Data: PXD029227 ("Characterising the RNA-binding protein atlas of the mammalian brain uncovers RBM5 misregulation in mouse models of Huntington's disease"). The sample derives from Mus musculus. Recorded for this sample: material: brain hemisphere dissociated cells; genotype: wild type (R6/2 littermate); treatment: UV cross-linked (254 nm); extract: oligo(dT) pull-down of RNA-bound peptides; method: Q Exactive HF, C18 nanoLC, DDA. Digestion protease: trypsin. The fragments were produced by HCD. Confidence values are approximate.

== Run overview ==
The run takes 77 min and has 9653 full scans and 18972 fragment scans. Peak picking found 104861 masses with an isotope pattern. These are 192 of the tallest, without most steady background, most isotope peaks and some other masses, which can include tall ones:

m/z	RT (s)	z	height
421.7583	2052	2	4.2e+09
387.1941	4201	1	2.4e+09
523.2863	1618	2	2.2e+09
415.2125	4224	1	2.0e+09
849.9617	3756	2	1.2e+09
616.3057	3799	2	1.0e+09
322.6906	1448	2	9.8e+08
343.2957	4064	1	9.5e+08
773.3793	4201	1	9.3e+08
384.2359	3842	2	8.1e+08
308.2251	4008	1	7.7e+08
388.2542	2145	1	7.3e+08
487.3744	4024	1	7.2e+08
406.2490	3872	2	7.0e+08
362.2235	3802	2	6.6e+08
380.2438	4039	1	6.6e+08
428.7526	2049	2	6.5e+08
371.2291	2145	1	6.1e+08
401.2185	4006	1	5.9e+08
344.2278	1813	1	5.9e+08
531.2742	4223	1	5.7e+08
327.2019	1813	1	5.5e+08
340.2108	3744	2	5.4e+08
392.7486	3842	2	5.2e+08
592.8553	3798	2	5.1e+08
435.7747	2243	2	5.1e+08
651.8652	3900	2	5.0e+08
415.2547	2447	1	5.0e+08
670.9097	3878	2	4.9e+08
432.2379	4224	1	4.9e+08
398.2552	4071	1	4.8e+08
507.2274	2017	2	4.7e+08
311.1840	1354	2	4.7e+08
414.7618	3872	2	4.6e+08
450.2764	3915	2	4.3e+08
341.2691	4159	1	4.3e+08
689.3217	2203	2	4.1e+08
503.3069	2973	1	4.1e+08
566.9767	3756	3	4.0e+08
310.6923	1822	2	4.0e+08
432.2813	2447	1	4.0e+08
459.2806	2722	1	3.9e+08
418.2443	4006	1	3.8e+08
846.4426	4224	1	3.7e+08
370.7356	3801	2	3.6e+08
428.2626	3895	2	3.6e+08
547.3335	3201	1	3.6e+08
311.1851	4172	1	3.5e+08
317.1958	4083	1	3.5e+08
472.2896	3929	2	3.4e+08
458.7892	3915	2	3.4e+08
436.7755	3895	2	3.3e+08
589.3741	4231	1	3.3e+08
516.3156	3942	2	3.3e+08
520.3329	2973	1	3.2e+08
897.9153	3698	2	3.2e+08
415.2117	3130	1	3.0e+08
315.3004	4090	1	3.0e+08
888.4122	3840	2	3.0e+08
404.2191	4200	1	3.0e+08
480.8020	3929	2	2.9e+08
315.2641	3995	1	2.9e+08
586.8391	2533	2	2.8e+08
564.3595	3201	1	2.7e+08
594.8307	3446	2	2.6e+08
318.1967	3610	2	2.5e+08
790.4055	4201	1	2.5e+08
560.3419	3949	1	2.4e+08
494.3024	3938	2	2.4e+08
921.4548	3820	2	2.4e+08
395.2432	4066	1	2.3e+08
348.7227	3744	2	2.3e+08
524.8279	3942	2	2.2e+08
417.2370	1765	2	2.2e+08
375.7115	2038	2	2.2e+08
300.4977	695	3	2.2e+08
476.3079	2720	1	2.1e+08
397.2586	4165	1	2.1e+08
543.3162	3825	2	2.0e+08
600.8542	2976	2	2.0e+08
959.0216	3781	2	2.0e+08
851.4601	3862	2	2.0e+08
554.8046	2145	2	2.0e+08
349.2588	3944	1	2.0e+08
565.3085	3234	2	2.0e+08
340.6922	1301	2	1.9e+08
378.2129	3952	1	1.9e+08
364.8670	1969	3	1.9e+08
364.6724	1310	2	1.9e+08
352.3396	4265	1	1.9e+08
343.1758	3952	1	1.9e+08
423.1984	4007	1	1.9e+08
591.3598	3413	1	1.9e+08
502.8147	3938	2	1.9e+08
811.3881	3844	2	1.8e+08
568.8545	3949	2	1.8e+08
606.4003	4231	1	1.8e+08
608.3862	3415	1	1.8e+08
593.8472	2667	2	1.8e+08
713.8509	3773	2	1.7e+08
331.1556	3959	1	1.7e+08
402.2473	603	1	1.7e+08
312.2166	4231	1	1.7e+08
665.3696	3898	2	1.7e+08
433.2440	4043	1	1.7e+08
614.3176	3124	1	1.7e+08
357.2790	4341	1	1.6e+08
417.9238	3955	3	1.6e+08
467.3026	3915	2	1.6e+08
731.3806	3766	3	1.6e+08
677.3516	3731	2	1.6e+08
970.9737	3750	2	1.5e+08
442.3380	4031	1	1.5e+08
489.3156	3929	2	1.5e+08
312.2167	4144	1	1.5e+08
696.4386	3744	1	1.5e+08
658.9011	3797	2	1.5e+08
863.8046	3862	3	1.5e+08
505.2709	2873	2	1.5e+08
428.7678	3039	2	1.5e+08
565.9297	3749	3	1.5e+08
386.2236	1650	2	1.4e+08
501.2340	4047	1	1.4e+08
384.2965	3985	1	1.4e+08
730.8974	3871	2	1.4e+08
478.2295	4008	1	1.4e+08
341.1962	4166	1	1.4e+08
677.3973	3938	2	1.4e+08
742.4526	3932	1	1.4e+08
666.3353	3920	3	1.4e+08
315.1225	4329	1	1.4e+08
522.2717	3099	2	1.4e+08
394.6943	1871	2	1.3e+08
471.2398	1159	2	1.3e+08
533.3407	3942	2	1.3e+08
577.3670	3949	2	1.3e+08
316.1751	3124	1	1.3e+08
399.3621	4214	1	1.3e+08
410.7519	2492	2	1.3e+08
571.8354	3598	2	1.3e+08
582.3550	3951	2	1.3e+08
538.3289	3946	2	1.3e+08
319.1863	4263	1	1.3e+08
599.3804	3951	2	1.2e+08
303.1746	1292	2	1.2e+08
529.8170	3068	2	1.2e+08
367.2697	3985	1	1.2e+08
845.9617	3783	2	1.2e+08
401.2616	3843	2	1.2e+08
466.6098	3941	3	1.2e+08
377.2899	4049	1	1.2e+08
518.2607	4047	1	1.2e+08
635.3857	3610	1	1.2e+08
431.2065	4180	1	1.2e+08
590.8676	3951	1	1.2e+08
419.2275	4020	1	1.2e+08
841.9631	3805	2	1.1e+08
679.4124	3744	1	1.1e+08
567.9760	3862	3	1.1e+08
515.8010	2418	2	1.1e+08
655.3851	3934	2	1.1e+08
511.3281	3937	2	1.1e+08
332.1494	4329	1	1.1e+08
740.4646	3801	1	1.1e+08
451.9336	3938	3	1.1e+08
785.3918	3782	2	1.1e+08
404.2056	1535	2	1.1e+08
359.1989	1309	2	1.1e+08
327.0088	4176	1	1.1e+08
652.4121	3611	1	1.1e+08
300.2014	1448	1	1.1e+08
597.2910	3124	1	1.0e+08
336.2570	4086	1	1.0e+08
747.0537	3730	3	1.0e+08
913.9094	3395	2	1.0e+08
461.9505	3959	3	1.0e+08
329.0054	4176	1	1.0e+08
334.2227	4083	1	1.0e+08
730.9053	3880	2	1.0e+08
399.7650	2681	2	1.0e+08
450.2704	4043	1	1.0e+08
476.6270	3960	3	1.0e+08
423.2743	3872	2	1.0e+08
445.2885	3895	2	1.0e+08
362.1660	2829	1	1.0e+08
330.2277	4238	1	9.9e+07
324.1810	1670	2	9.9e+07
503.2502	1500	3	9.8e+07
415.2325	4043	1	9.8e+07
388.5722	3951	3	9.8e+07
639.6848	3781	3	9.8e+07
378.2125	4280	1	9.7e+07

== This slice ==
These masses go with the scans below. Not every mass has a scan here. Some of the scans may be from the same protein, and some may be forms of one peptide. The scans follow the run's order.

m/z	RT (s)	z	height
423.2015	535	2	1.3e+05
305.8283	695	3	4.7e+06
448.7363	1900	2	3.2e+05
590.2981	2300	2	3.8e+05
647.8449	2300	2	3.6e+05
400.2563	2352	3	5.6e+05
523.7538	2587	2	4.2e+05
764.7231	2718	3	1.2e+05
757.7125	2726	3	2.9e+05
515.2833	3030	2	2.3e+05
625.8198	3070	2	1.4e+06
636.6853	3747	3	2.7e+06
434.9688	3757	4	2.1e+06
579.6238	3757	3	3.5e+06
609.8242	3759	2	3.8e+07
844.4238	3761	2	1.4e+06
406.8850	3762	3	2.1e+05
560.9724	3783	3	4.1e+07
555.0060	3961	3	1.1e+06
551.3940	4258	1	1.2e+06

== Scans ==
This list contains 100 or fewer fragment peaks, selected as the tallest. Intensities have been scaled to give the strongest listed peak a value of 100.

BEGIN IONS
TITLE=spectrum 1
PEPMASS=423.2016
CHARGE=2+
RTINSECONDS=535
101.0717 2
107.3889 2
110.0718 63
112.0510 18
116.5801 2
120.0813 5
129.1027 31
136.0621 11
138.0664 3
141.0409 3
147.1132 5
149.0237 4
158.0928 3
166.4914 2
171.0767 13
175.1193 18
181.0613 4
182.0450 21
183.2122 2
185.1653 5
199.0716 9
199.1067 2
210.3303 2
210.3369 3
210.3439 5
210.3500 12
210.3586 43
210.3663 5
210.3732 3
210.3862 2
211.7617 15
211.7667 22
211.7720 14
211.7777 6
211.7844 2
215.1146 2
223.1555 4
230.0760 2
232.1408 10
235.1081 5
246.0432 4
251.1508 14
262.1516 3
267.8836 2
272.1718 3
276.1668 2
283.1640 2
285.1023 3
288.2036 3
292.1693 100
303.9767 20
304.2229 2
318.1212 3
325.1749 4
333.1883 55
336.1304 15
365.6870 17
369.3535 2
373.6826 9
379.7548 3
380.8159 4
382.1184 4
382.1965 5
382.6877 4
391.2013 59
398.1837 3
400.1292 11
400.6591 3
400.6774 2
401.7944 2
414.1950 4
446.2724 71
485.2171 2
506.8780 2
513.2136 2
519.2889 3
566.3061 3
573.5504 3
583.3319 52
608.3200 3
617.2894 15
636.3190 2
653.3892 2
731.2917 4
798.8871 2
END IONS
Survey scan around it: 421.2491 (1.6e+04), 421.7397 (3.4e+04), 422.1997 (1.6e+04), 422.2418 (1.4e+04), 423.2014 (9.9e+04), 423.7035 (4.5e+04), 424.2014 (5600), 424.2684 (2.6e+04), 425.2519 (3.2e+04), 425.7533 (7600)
Ions assigned:
- 175.1193: y1
- 232.1408: y2
- 333.1883: y3
- 446.2724: y4
- 583.3319: y5
- 292.1693: y5^2+
- 365.6870: y6^2+
- 400.1292: b3
- 513.2136: b4
- 158.0928: y1-17
- 215.1146: y2-17
- 566.3061: y5-17
- 283.1640: y5-18^2+
- 199.0716: b2-64
- 336.1304: b3-64
- 382.1184: b3-18
- 485.2171: a4
- 391.2013: parent-64^2+
- 414.1950: parent-18^2+
- 223.1555: internal HL-28
- 251.1508: internal HL
- 285.1023: internal M(ox)H
- 398.1837: internal M(ox)HL
- 110.0718: imm. H
Ranked matches: {"DM(ox)HLTGR": "almost certain, 99%"}

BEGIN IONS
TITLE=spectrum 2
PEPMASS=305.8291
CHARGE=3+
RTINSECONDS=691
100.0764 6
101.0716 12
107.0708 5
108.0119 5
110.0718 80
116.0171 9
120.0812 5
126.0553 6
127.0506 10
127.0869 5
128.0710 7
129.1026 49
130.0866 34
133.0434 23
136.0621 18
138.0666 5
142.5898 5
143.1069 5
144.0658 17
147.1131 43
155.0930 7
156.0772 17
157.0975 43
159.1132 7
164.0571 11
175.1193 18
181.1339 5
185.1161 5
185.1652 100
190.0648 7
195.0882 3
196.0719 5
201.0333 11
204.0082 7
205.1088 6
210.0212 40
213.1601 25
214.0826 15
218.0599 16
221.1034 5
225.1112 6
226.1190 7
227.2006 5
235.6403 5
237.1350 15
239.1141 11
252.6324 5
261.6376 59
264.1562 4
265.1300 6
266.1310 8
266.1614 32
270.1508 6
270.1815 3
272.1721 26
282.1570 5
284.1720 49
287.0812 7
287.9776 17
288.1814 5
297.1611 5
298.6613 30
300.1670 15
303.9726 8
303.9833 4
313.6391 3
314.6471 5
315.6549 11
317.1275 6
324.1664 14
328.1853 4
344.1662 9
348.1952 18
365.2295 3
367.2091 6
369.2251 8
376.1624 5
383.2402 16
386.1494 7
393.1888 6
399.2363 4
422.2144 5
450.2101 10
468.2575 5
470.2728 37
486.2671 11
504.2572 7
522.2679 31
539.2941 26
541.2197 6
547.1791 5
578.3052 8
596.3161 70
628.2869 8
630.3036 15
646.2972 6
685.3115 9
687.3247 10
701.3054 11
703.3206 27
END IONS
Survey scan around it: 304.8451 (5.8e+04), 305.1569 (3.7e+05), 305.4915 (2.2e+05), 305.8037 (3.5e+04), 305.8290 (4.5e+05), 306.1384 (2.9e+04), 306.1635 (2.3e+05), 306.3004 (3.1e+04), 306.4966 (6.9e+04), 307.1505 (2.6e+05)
Ions assigned: none
Ranked matches: no confident match

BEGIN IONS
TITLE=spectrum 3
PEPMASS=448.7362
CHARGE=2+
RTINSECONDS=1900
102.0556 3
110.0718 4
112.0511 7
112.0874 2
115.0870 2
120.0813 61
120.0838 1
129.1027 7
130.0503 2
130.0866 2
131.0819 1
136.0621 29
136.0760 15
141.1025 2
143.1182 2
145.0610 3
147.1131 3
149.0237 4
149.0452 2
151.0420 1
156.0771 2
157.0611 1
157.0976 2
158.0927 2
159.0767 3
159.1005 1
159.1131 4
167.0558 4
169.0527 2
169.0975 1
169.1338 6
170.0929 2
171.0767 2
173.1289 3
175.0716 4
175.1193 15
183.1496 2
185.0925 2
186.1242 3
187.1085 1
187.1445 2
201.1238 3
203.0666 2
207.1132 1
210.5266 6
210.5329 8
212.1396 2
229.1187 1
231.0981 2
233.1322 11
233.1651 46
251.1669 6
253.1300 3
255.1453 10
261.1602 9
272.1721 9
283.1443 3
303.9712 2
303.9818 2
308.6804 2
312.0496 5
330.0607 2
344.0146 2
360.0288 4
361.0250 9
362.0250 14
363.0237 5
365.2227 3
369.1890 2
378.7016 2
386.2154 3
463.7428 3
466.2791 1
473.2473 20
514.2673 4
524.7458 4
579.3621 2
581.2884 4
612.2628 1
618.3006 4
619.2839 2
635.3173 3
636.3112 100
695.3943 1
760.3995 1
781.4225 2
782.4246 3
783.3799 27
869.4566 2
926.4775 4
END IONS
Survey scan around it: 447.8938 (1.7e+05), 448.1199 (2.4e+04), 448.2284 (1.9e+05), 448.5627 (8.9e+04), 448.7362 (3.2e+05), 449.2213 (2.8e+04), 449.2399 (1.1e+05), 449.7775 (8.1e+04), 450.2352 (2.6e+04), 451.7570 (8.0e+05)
Ions assigned:
- 175.1193: y1
- 272.1721: y2
- 386.2154: y3
- 473.2473: y4
- 636.3112: y5
- 783.3799: y6
- 261.1602: b2
- 158.0927: y1-17
- 255.1453: y2-17
- 369.1890: y3-17
- 618.3006: y5-18
- 619.2839: y5-17
- 233.1651: a2
- 112.0874: imm. R-17
- 120.0813: imm. F
- 136.0760: imm. Y
Ranked matches: {"LFYSNPR": "almost certain, 99%"}

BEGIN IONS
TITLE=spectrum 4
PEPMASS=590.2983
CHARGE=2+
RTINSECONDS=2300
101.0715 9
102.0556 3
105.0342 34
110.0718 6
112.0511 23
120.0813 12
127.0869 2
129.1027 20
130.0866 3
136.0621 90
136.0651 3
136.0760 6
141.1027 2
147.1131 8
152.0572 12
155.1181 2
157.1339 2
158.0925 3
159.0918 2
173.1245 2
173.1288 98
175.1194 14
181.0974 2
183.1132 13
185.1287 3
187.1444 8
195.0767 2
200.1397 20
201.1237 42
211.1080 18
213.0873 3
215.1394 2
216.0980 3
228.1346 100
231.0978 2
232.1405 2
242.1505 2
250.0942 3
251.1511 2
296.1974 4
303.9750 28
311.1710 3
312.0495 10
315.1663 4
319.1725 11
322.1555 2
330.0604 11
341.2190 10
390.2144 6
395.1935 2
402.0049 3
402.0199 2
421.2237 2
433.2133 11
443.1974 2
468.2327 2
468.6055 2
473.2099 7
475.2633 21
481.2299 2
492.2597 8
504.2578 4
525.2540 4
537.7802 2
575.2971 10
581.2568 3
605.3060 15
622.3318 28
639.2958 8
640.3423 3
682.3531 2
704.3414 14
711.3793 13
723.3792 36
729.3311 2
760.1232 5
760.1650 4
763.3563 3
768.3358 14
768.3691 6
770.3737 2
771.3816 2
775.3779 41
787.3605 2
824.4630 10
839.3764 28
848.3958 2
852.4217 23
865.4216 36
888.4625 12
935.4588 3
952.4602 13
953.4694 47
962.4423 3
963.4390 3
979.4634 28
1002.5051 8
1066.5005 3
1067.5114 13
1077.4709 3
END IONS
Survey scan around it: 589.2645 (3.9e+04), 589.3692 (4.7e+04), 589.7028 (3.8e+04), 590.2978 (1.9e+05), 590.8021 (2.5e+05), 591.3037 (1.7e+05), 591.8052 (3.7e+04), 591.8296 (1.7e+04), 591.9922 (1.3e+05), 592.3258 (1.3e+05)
Ions assigned:
- 175.1194: y1
- 322.1555: y2
- 421.2237: y3
- 492.2597: y4
- 639.2958: y5
- 768.3358: y6
- 839.3764: y7
- 952.4602: y8
- 1066.5005: y9
- 228.1346: b2
- 341.2190: b3
- 158.0925: y1-17
- 575.2971: y5-64
- 704.3414: y6-64
- 775.3779: y7-64
- 888.4625: y8-64
- 1002.5051: y9-64
- 211.1080: b2-17
- 200.1397: a2
- 102.0556: imm. E
Ranked matches: {"INIAEM(ox)AVM(ox)R": "almost certain, 99%"}
Looks chimeric with: TVNPYTNGWK, charge 2, m/z 590.29; its peaks: y1 147.1131, b2 201.1237, b3 315.1663, y3 390.2144, y4 504.2578, y5 605.3060, y6 768.3691, y7 865.4216, y8 979.4634

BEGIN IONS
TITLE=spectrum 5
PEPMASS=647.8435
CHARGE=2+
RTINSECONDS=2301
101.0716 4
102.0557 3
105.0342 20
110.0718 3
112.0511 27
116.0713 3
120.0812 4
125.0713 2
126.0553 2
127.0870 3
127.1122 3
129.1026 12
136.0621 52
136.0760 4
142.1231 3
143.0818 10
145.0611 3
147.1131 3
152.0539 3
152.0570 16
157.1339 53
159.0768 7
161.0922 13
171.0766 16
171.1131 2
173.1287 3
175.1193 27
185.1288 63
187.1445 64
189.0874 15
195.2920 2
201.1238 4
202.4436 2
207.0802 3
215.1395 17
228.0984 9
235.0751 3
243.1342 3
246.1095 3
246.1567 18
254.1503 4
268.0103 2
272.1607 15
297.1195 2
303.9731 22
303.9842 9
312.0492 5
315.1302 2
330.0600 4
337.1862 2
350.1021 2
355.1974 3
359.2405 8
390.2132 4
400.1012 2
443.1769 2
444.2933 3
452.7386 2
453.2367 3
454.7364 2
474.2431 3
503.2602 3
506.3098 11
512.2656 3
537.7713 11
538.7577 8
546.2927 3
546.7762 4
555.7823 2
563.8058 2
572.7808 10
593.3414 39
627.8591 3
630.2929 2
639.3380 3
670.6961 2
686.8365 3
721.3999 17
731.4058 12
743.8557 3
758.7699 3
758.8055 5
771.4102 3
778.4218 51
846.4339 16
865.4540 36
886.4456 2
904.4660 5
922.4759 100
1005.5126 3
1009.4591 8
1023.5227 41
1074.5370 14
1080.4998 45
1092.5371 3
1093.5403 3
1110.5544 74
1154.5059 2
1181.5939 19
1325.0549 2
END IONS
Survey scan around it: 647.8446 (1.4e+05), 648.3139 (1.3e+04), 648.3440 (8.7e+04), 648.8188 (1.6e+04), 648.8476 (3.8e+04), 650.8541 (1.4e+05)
Ions assigned:
- 175.1193: y1
- 246.1567: y2
- 359.2405: y3
- 506.3098: y4
- 593.3414: y5
- 721.3999: y6
- 778.4218: y7
- 865.4540: y8
- 922.4759: y9
- 1023.5227: y10
- 512.2656: y10^2+
- 1110.5544: y11
- 555.7823: y11^2+
- 1181.5939: y12
- 185.1288: b2
- 272.1607: b3
- 904.4660: y9-18
- 452.7386: y9-18^2+
- 1005.5126: y10-18
- 503.2602: y10-18^2+
- 1092.5371: y11-18
- 546.7762: y11-18^2+
- 254.1503: b3-18
- 355.1974: b4-18
- 157.1339: a2
- 145.0611: internal GS
- 159.0768: internal AS
- 161.0922: internal ST-28
- 171.0766: internal ST-18
- 189.0874: internal ST
- 228.0984: internal STG-18
- 246.1095: internal STG
- 101.0716: imm. Q
- 120.0812: imm. F
- 1093.5403: y11-18 13C
Ranked matches: {"LASTGSGQSFLAR": "almost certain, 99%"}

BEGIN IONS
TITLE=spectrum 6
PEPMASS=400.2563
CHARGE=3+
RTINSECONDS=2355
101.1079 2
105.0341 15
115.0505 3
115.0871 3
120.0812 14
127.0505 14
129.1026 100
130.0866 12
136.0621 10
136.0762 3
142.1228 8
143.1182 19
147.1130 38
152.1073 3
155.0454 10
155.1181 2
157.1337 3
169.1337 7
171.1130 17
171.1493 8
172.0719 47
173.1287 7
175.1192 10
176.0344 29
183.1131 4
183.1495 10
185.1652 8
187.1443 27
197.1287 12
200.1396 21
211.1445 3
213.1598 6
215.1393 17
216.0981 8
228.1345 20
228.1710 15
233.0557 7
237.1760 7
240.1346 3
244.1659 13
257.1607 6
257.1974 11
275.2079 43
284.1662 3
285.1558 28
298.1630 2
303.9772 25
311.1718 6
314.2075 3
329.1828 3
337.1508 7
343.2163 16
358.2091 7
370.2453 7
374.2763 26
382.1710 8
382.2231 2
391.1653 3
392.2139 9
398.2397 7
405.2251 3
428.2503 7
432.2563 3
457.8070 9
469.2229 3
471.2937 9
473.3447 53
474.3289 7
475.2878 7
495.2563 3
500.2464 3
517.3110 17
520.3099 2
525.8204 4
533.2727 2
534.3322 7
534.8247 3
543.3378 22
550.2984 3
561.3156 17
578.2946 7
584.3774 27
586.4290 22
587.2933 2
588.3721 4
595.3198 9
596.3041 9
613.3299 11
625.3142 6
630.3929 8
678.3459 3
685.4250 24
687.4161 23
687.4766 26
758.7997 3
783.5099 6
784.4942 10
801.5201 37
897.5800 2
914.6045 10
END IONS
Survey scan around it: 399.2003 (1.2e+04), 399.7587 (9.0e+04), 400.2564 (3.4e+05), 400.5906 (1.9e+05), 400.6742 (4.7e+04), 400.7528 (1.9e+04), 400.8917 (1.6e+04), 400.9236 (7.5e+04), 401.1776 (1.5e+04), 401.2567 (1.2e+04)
Ions assigned:
- 147.1130: y1
- 275.2079: y2
- 374.2763: y3
- 473.3447: y4
- 237.1760: y4^2+
- 586.4290: y5
- 687.4766: y6
- 801.5201: y7
- 914.6045: y8
- 457.8070: y8^2+
- 543.3378: y10^2+
- 171.1130: b2
- 285.1558: b3
- 398.2397: b4
- 613.3299: b6
- 129.1026: y1-18
- 130.0866: y1-17
- 257.1974: y2-18
- 783.5099: y7-18
- 784.4942: y7-17
- 897.5800: y8-17
- 534.3322: y10-18^2+
- 534.8247: y10-17^2+
- 495.2563: b5-17
- 595.3198: b6-18
- 596.3041: b6-17
- 143.1182: a2
- 257.1607: a3
- 370.2453: a4
- 311.1718: internal LNT-18
- 314.2075: internal TLV
- 329.1828: internal LNT
- 428.2503: internal NTLV
- 101.1079: imm. K
Ranked matches: {"IGNLNTLVVKK": "almost certain, 99%"}

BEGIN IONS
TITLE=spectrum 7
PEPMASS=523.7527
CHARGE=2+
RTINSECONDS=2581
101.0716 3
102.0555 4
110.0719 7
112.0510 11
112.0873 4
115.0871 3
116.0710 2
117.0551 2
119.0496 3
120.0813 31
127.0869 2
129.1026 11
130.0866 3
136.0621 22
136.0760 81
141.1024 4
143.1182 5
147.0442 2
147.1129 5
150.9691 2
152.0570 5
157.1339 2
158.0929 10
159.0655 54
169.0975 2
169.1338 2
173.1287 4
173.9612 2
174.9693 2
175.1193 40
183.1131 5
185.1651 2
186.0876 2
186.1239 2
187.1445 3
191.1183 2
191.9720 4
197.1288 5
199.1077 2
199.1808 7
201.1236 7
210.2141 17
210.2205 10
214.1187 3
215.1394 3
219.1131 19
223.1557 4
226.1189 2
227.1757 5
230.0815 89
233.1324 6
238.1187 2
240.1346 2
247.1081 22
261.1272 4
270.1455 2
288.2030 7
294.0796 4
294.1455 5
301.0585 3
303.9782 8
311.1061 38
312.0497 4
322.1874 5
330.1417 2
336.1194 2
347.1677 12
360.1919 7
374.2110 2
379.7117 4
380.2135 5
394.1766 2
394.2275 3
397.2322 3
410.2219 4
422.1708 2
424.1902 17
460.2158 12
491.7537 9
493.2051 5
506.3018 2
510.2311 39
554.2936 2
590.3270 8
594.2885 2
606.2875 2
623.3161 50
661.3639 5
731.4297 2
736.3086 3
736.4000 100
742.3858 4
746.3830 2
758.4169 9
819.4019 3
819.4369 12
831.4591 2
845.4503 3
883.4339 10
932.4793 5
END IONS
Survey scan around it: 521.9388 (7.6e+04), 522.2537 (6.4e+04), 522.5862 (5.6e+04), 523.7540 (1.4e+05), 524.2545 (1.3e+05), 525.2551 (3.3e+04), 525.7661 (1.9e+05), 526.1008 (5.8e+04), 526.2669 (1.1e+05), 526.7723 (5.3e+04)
Ions assigned:
- 175.1193: y1
- 347.1677: y3
- 510.2311: y4
- 623.3161: y5
- 736.4000: y6
- 883.4339: y7
- 311.1061: b2
- 424.1902: b3
- 158.0929: y1-17
- 330.1417: y3-17
- 493.2051: y4-17
- 247.1081: y4-17^2+
- 606.2875: y5-17
- 360.1919: y6-17^2+
- 819.4369: y7-64
- 491.7537: parent-64^2+
- 199.1808: internal LL-28
- 227.1757: internal LL
- 233.1324: internal M(ox)L-28
- 261.1272: internal M(ox)L
- 336.1194: internal YGD
- 374.2110: internal M(ox)LL
- 112.0873: imm. R-17
- 136.0760: imm. Y
Ranked matches: {"YM(ox)LLYGDR": "almost certain, 99%"}

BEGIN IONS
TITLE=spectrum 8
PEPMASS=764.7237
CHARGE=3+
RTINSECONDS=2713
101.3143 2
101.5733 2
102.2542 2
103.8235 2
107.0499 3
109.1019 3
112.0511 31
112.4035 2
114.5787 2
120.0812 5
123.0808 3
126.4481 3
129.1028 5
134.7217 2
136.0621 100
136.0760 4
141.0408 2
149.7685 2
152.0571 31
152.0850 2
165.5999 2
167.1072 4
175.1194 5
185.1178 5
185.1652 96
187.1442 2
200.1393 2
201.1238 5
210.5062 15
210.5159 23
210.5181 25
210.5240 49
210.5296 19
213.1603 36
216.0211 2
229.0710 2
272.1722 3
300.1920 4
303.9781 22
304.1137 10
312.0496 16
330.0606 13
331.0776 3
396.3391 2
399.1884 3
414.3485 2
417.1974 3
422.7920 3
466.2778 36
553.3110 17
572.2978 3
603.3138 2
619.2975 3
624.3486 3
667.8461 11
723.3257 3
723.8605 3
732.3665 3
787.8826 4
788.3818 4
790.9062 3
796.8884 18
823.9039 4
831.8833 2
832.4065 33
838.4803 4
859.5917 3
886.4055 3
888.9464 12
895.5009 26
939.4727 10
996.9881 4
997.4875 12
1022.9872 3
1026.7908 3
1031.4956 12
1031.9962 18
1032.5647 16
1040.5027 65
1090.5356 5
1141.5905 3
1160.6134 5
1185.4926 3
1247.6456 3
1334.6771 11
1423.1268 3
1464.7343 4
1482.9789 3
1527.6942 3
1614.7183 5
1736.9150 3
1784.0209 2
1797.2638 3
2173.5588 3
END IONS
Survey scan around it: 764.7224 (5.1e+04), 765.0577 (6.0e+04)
Ions assigned:
- 175.1194: y1
- 272.1722: y2
- 185.1178: y3^2+
- 466.2778: y4
- 553.3110: y5
- 624.3486: y6
- 838.4803: y8
- 895.5009: y9
- 1032.5647: y10
- 1160.6134: y11
- 1247.6456: y12
- 1334.6771: y13
- 667.8461: y13^2+
- 732.3665: y14^2+
- 796.8884: y15^2+
- 832.4065: y16^2+
- 888.9464: y17^2+
- 939.4727: y18^2+
- 996.9881: y19^2+
- 1040.5027: y20^2+
- 213.1603: b2
- 300.1920: b3
- 572.2978: y11-17^2+
- 723.8605: y14-17^2+
- 787.8826: y15-18^2+
- 788.3818: y15-17^2+
- 1031.4956: y20-18^2+
- 1031.9962: y20-17^2+
- 185.1652: a2
- 304.1137: internal SDT
- 417.1974: internal SDTL
Ranked matches: {"LVSDTLAEESSQHGTLASPPPR": "almost certain, 99%"}

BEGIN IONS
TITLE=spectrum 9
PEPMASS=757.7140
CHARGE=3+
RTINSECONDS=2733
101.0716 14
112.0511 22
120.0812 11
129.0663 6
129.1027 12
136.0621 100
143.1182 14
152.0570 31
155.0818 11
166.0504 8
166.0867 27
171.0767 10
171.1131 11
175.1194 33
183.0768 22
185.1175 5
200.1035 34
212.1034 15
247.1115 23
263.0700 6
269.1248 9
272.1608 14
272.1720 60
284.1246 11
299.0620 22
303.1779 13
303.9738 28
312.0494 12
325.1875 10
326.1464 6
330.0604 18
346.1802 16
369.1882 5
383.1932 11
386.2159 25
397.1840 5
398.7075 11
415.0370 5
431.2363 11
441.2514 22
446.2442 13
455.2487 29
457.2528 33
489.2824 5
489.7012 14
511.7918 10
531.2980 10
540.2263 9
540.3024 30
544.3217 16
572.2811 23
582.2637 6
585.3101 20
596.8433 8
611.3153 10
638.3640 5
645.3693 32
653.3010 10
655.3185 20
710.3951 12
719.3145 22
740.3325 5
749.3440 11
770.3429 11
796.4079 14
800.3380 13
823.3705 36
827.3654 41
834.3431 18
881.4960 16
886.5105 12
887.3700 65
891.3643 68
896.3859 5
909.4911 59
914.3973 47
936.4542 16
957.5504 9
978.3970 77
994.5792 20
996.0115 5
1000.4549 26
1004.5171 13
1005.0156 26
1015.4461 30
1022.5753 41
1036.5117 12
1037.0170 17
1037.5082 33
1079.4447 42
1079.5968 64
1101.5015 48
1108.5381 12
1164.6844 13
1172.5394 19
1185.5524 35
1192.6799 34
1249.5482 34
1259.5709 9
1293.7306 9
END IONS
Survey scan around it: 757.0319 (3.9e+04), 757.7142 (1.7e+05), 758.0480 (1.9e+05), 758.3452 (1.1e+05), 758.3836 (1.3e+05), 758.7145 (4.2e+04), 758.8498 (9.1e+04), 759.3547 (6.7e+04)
Ions assigned:
- 175.1194: y1
- 272.1720: y2
- 386.2159: y3
- 457.2528: y4
- 572.2811: y5
- 719.3145: y6
- 834.3431: y7
- 891.3643: y8
- 978.3970: y9
- 489.7012: y9^2+
- 1079.4447: y10
- 540.2263: y10^2+
- 1249.5482: y12
- 1036.5117: y19^2+
- 200.1035: b2
- 585.3101: b5
- 796.4079: b7
- 398.7075: b7^2+
- 909.4911: b8
- 455.2487: b8^2+
- 1022.5753: b9
- 511.7918: b9^2+
- 1079.5968: b10
- 540.3024: b10^2+
- 1192.6799: b11
- 596.8433: b11^2+
- 1293.7306: b12
- 369.1882: y3-17
- 655.3185: y6-64
- 770.3429: y7-64
- 827.3654: y8-64
- 914.3973: y9-64
- 1015.4461: y10-64
- 1185.5524: y12-64
- 1004.5171: y19-64^2+
- 183.0768: b2-17
- 284.1246: b3-17
- 446.2442: b8-18^2+
- 531.2980: b10-18^2+
- 638.3640: b12-18^2+
- 710.3951: b14-18^2+
- 881.4960: a8
- 994.5792: a9
- 1164.6844: a11
- 143.1182: internal IG-28
- 171.1131: internal IG
- 212.1034: internal PN
- 263.0700: internal DM(ox)
- 272.1608: internal GLT
- 325.1875: internal PNL
- 101.0716: imm. Q
- 1005.0156: y19-64^2+ 13C
- 1037.0170: y19^2+ 13C
Ranked matches: {"AQTQRPNLIGLTSGDM(ox)DANPR": "almost certain, 99%"}

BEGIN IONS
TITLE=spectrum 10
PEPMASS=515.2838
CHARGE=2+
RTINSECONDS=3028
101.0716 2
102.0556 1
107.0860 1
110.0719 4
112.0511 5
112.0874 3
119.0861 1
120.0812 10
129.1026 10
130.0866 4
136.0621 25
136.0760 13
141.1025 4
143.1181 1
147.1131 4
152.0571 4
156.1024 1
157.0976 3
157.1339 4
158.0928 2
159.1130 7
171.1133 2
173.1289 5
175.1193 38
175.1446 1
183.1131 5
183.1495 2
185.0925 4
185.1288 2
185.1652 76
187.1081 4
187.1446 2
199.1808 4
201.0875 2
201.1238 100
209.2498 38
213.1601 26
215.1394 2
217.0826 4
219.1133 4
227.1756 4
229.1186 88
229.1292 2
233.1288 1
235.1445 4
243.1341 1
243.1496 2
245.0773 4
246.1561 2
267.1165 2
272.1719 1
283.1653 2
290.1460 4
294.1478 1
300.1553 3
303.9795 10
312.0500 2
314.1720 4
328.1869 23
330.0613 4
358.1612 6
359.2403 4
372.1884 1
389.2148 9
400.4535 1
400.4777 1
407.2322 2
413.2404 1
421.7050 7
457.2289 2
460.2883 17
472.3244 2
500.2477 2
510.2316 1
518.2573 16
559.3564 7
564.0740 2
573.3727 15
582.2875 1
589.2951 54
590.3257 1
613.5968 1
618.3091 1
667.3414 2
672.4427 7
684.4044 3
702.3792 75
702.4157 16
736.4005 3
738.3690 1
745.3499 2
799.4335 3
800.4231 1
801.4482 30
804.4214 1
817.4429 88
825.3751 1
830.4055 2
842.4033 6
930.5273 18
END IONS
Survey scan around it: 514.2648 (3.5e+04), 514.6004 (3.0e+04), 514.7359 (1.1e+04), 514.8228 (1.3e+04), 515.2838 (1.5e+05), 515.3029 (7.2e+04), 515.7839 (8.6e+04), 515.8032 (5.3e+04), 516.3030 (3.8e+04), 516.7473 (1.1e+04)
Ions assigned:
- 175.1193: y1
- 290.1460: y2
- 389.2148: y3
- 518.2573: y4
- 589.2951: y5
- 702.3792: y6
- 801.4482: y7
- 229.1186: b2
- 328.1869: b3
- 158.0928: y1-17
- 372.1884: y3-17
- 500.2477: y4-18
- 201.1238: a2
- 157.1339: internal LA-28
- 185.1288: internal LA
- 201.0875: internal AE
- 300.1553: internal AEV
- 314.1720: internal LAE
- 413.2404: internal VLAE
- 102.0556: imm. E
- 112.0874: imm. R-17
Ranked matches: {"DLVLAEVDR": "almost certain, 99%"}
Looks chimeric with: VLDELTLAR, charge 2, m/z 515.30; its peaks: b2 213.1601, y2 246.1561, y3 359.2403, b4 457.2289, y4 460.2883, y5 573.3727, y6 702.4157, y7 817.4429, y8 930.5273

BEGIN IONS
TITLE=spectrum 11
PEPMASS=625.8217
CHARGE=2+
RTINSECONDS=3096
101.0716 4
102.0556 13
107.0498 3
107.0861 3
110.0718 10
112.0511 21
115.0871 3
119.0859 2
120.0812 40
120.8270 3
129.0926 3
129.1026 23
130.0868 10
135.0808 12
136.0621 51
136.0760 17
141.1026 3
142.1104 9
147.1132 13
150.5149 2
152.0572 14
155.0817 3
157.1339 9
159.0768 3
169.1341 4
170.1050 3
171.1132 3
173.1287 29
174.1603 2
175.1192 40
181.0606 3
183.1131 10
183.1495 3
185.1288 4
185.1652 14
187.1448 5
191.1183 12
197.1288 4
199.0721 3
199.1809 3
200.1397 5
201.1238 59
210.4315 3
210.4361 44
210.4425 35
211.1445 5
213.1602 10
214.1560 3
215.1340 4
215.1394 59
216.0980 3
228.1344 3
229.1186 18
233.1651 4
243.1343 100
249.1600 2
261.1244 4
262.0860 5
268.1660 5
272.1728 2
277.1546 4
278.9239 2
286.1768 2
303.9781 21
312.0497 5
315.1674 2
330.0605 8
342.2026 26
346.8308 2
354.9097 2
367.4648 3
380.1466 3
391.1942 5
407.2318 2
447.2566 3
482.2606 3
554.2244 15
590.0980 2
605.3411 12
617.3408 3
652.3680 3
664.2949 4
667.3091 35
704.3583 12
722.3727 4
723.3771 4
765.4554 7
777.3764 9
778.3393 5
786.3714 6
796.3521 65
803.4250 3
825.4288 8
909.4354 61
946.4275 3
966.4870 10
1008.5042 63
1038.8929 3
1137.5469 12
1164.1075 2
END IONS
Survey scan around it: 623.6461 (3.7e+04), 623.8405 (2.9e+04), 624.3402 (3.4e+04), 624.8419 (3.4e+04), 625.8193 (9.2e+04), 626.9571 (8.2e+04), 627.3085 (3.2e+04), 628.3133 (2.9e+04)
Ions assigned:
- 175.1192: y1
- 391.1942: y3
- 554.2244: y4
- 667.3091: y5
- 796.3521: y6
- 909.4354: y7
- 1008.5042: y8
- 1137.5469: y9
- 243.1343: b2
- 342.2026: b3
- 778.3393: y6-18
- 215.1394: a2
- 102.0556: imm. E
Ranked matches: {"IEVIEIM(diox)TDR": "highly likely, 90%"}

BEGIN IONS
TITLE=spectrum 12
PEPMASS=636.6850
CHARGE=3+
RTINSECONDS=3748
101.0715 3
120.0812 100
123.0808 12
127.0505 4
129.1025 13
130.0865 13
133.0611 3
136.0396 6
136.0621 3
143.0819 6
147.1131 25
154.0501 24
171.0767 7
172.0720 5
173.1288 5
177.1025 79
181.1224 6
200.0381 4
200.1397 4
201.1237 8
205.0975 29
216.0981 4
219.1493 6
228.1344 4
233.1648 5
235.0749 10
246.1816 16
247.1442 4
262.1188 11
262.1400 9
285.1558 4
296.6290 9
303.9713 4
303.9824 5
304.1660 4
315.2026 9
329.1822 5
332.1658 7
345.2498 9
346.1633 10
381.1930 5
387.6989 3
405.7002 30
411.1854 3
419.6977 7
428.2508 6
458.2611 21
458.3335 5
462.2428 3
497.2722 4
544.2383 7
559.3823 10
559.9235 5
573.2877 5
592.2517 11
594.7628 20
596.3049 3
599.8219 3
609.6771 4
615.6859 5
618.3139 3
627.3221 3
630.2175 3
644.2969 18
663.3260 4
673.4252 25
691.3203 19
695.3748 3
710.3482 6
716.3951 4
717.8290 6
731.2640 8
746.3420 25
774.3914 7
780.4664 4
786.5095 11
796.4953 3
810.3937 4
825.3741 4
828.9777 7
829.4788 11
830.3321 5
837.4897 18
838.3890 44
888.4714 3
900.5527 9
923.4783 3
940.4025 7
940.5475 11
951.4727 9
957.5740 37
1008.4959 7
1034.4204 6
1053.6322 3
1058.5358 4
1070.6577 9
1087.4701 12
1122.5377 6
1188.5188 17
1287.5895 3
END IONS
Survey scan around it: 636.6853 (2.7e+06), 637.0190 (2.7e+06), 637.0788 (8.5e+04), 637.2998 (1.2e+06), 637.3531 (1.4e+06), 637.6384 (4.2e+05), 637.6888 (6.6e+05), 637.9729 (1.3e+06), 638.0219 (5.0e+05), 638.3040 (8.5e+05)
Ions assigned:
- 147.1131: y1
- 246.1816: y2
- 345.2498: y3
- 173.1288: y3^2+
- 458.3335: y4
- 559.3823: y5
- 673.4252: y6
- 786.5095: y7
- 900.5527: y8
- 957.5740: y9
- 1070.6577: y10
- 780.4664: y14^2+
- 837.4897: y15^2+
- 235.0749: b2
- 592.2517: b5
- 296.6290: b5^2+
- 691.3203: b6
- 346.1633: b6^2+
- 838.3890: b7
- 419.6977: b7^2+
- 951.4727: b8
- 1008.4959: b9
- 1122.5377: b10
- 618.3139: b11^2+
- 129.1025: y1-18
- 130.0865: y1-17
- 940.5475: y9-17
- 1053.6322: y10-17
- 828.9777: y15-17^2+
- 171.0767: b2-64
- 627.3221: b6-64
- 774.3914: b7-64
- 411.1854: b7-17^2+
- 1058.5358: b10-64
- 663.3260: a6
- 810.3937: a7
- 923.4783: a8
- 172.0720: internal GN
- 200.1397: internal NL-28
- 216.0981: internal NT
- 219.1493: internal VF-28
- 228.1344: internal NL
- 247.1442: internal VF
- 285.1558: internal IGN
- 329.1822: internal LNT
- 428.2508: internal NTLV
- 120.0812: imm. F
- 829.4788: y15-17^2+ 13C
Ranked matches: {"SM(ox)NSRVFIGNLNTLVVK": "almost certain, 99%"}

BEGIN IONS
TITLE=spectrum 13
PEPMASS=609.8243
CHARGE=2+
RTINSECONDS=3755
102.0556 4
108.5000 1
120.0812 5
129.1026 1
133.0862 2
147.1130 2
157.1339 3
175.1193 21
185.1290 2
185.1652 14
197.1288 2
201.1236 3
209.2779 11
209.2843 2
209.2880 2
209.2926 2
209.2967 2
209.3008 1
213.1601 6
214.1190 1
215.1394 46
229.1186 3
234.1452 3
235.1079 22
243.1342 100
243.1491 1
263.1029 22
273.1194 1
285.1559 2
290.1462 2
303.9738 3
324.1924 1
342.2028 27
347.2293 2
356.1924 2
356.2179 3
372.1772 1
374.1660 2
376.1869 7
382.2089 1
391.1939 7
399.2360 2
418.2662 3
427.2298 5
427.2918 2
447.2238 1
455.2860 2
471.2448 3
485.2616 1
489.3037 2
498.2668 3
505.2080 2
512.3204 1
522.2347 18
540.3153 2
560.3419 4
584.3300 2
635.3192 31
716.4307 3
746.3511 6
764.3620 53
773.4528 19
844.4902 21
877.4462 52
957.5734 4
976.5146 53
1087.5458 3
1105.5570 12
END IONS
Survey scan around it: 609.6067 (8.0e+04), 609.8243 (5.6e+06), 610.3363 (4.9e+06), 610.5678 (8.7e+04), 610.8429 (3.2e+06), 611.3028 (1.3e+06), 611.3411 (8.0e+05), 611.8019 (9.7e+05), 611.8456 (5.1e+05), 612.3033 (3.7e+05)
Compared with scan 11, this peptide measures about 31.99 Da lighter. The peaks in common include that scan's b2, b3, y1 and y3. Moved by the same mass: scan 11's y4 to 522.2347, y5 to 635.3192, y6 to 764.3620, y7 to 877.4462, y8 to 976.5146.
Ions assigned:
- 175.1193: y1
- 290.1462: y2
- 391.1939: y3
- 522.2347: y4
- 635.3192: y5
- 764.3620: y6
- 877.4462: y7
- 976.5146: y8
- 1105.5570: y9
- 243.1342: b2
- 342.2028: b3
- 455.2860: b4
- 584.3300: b5
- 273.1194: y2-17
- 374.1660: y3-17
- 505.2080: y4-17
- 746.3511: y6-18
- 1087.5458: y9-18
- 324.1924: b3-18
- 215.1394: a2
- 427.2918: a4
- 185.1652: internal VI-28
- 201.1236: internal EV-28
- 213.1601: internal VI
- 229.1186: internal EV
- 356.2179: internal IEI
- 471.2448: internal EVIE
- 102.0556: imm. E
Ranked matches: {"IEVIEIMTDR": "almost certain, 99%"}
Looks chimeric with: DFLAGGVAAAISK, charge 2, m/z 610.34; its peaks: y1 147.1130, y2 234.1452, b2 263.1029, y3 347.2293, b3 376.1869, y4 418.2662, b4 447.2238, y5 489.3037, y6 560.3419, y8 716.4307, y9 773.4528, y10 844.4902, y11 957.5734

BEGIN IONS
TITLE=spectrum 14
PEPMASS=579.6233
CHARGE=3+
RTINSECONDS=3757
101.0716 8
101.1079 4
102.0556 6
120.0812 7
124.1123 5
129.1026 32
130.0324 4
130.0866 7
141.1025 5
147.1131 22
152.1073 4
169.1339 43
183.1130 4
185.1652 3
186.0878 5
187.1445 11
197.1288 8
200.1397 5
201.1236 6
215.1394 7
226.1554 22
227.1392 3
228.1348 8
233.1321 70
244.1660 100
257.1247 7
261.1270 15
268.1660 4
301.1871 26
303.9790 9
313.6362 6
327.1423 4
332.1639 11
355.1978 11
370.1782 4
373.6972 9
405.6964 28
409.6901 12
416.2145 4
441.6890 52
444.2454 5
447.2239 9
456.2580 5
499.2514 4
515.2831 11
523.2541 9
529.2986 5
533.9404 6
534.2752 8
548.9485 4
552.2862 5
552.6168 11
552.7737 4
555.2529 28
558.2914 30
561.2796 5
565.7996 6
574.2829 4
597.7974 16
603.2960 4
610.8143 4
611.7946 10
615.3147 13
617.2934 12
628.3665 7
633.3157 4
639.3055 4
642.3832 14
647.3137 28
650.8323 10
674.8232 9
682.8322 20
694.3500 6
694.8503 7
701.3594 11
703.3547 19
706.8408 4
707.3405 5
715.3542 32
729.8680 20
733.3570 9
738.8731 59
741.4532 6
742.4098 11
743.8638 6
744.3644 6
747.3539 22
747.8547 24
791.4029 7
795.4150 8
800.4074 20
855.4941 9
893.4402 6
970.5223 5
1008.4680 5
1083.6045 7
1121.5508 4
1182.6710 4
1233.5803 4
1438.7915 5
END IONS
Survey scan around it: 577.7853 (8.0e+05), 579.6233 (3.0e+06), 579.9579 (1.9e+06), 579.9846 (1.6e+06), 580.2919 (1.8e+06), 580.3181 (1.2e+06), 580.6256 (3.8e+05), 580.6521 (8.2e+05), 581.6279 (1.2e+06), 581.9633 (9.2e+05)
Ions assigned:
- 147.1131: y1
- 244.1660: y2
- 444.2454: y4
- 515.2831: y5
- 628.3665: y6
- 742.4098: y7
- 855.4941: y8
- 1008.4680: y9
- 1121.5508: y10
- 561.2796: y10^2+
- 610.8143: y11^2+
- 703.3547: y13^2+
- 738.8731: y14^2+
- 795.4150: y15^2+
- 261.1270: b2
- 332.1639: b3
- 129.1026: y1-18
- 130.0866: y1-17
- 226.1554: y2-18
- 227.1392: y2-17
- 355.1978: y3-18
- 694.3500: y13-18^2+
- 729.8680: y14-18^2+
- 197.1288: b2-64
- 268.1660: b3-64
- 233.1321: a2
- 558.2914: parent-64^3+
- 257.1247: internal AGQ
- 101.0716: imm. Q
- 101.1079: imm. K
- 102.0556: imm. E
- 694.8503: y13-18^2+ 13C
Ranked matches: {"M(ox)IAGQVLDINLAAEPK with a calcium ion in place of two protons (+37.947 Da) (unlocalised)": "highly likely, 90%"}

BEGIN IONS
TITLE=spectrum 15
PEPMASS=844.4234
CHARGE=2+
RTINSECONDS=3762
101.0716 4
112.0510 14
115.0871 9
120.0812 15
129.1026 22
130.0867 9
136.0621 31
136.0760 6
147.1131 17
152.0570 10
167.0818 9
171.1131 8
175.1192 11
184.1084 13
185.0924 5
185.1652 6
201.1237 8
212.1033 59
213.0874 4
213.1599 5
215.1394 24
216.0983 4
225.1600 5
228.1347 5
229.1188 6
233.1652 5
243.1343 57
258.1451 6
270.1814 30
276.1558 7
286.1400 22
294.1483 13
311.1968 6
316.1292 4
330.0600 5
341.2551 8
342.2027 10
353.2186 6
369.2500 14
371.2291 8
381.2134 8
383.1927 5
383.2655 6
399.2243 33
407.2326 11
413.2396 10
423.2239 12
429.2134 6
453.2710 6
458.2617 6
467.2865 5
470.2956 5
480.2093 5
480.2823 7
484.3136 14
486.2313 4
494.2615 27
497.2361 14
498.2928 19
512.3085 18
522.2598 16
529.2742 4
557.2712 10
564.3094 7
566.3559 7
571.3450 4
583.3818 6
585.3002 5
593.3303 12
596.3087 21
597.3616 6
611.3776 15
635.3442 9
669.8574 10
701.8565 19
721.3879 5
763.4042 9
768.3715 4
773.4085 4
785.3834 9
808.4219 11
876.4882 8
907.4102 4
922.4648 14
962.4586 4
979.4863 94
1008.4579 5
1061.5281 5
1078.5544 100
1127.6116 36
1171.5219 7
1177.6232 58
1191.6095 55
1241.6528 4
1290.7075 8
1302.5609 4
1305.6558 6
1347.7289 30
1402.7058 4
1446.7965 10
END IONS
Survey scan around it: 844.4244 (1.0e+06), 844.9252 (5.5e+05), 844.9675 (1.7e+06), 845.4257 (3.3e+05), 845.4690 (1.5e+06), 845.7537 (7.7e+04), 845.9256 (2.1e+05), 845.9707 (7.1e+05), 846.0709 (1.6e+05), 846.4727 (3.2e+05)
Ions assigned:
- 147.1131: y1
- 294.1483: y2
- 407.2326: y3
- 522.2598: y4
- 635.3442: y5
- 763.4042: y6
- 876.4882: y7
- 1191.6095: y9
- 596.3087: y9^2+
- 1305.6558: y10
- 1402.7058: y11
- 701.8565: y11^2+
- 171.1131: b2
- 286.1400: b3
- 383.1927: b4
- 497.2361: b5
- 129.1026: y1-18
- 130.0867: y1-17
- 458.2617: y4-64
- 571.3450: y5-64
- 1127.6116: y9-64
- 564.3094: y9-64^2+
- 1241.6528: y10-64
- 669.8574: y11-64^2+
- 480.2093: b5-17
- 258.1451: a3
- 101.0716: imm. Q
Ranked matches: {"IGDPNPW(diox)LQIDLM(ox)K": "highly likely, 90%"}

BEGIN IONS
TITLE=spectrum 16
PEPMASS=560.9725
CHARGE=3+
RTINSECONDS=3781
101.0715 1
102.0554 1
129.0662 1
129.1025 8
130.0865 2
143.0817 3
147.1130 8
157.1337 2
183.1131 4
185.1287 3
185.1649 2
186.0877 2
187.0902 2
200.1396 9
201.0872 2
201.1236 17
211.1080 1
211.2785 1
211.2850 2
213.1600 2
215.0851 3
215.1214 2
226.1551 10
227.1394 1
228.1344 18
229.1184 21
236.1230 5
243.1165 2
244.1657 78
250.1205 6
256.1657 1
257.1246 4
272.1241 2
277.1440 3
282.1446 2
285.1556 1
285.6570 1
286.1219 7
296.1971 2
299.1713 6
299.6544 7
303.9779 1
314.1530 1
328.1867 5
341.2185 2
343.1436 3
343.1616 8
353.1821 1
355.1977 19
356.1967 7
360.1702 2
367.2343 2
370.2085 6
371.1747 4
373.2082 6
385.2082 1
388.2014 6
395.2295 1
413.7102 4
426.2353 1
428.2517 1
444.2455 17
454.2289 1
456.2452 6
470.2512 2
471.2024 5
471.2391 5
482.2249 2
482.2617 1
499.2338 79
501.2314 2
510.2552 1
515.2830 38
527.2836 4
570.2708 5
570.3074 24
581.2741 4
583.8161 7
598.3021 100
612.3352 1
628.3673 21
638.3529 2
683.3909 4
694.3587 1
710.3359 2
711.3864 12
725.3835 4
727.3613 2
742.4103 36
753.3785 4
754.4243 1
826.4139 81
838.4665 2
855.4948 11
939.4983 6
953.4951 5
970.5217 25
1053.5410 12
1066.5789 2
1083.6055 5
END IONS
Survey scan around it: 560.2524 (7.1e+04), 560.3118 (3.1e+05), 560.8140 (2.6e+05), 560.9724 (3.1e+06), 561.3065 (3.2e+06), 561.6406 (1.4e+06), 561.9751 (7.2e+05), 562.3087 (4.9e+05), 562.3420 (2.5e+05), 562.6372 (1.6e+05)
Ions assigned: none
Ranked matches: no confident match

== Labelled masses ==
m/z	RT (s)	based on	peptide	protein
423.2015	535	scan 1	DM(ox)HLTGR	Zfr2
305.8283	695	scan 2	unknown	-
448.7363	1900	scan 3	LFYSNPR	Cdkl5
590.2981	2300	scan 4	INIAEM(ox)AVM(ox)R	Cntnap1
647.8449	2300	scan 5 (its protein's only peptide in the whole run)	LASTGSGQSFLAR	Hook3 (rests on one peptide)
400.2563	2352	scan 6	IGNLNTLVVKK	Hnrnpc
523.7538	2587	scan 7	YM(ox)LLYGDR	Cntnap1
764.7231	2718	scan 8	LVSDTLAEESSQHGTLASPPPR	Zfr2
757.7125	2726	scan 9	AQTQRPNLIGLTSGDM(ox)DANPR	Rbm27
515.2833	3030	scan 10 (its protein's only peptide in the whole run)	DLVLAEVDR	Rbfa (rests on one peptide)
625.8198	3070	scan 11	IEVIEIM(diox)TDR	Hnrnpa1
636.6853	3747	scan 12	SM(ox)NSRVFIGNLNTLVVK	Hnrnpc
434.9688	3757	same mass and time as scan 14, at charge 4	M(ox)IAGQVLDINLAAEPK with a calcium ion in place of two protons (+37.947 Da) (unlocalised)	Hnrnpc
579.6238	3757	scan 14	M(ox)IAGQVLDINLAAEPK + a calcium ion in place of two protons (+37.947 Da) (site open)	Hnrnpc
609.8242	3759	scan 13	IEVIEIMTDR	Hnrnpa1
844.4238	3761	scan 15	IGDPNPW(diox)LQIDLM(ox)K	Cntnap1
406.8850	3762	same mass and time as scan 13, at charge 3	IEVIEIMTDR	Hnrnpa1
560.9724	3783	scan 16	unknown	-
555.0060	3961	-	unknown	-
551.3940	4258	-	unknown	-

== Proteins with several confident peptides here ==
- Scans 1 and 8: 2 peptides of Zinc finger RNA binding protein 2 (Zfr2, E9Q5M4). These scans cover residues 416-422 and 563-584 of its 874 residues.
- Scans 4, 7 and 15: 3 peptides of Contactin-associated protein 1 (Cntnap1, O54991). These scans cover residues 66-79, 101-108 and 333-342 of its 1385 residues.
- Scans 6, 12 and 14: 3 peptides of Heterogeneous nuclear ribonucleoproteins C1/C2 (Hnrnpc, Q9Z204). These scans cover residues 13-30 and 74-89 of its 313 residues.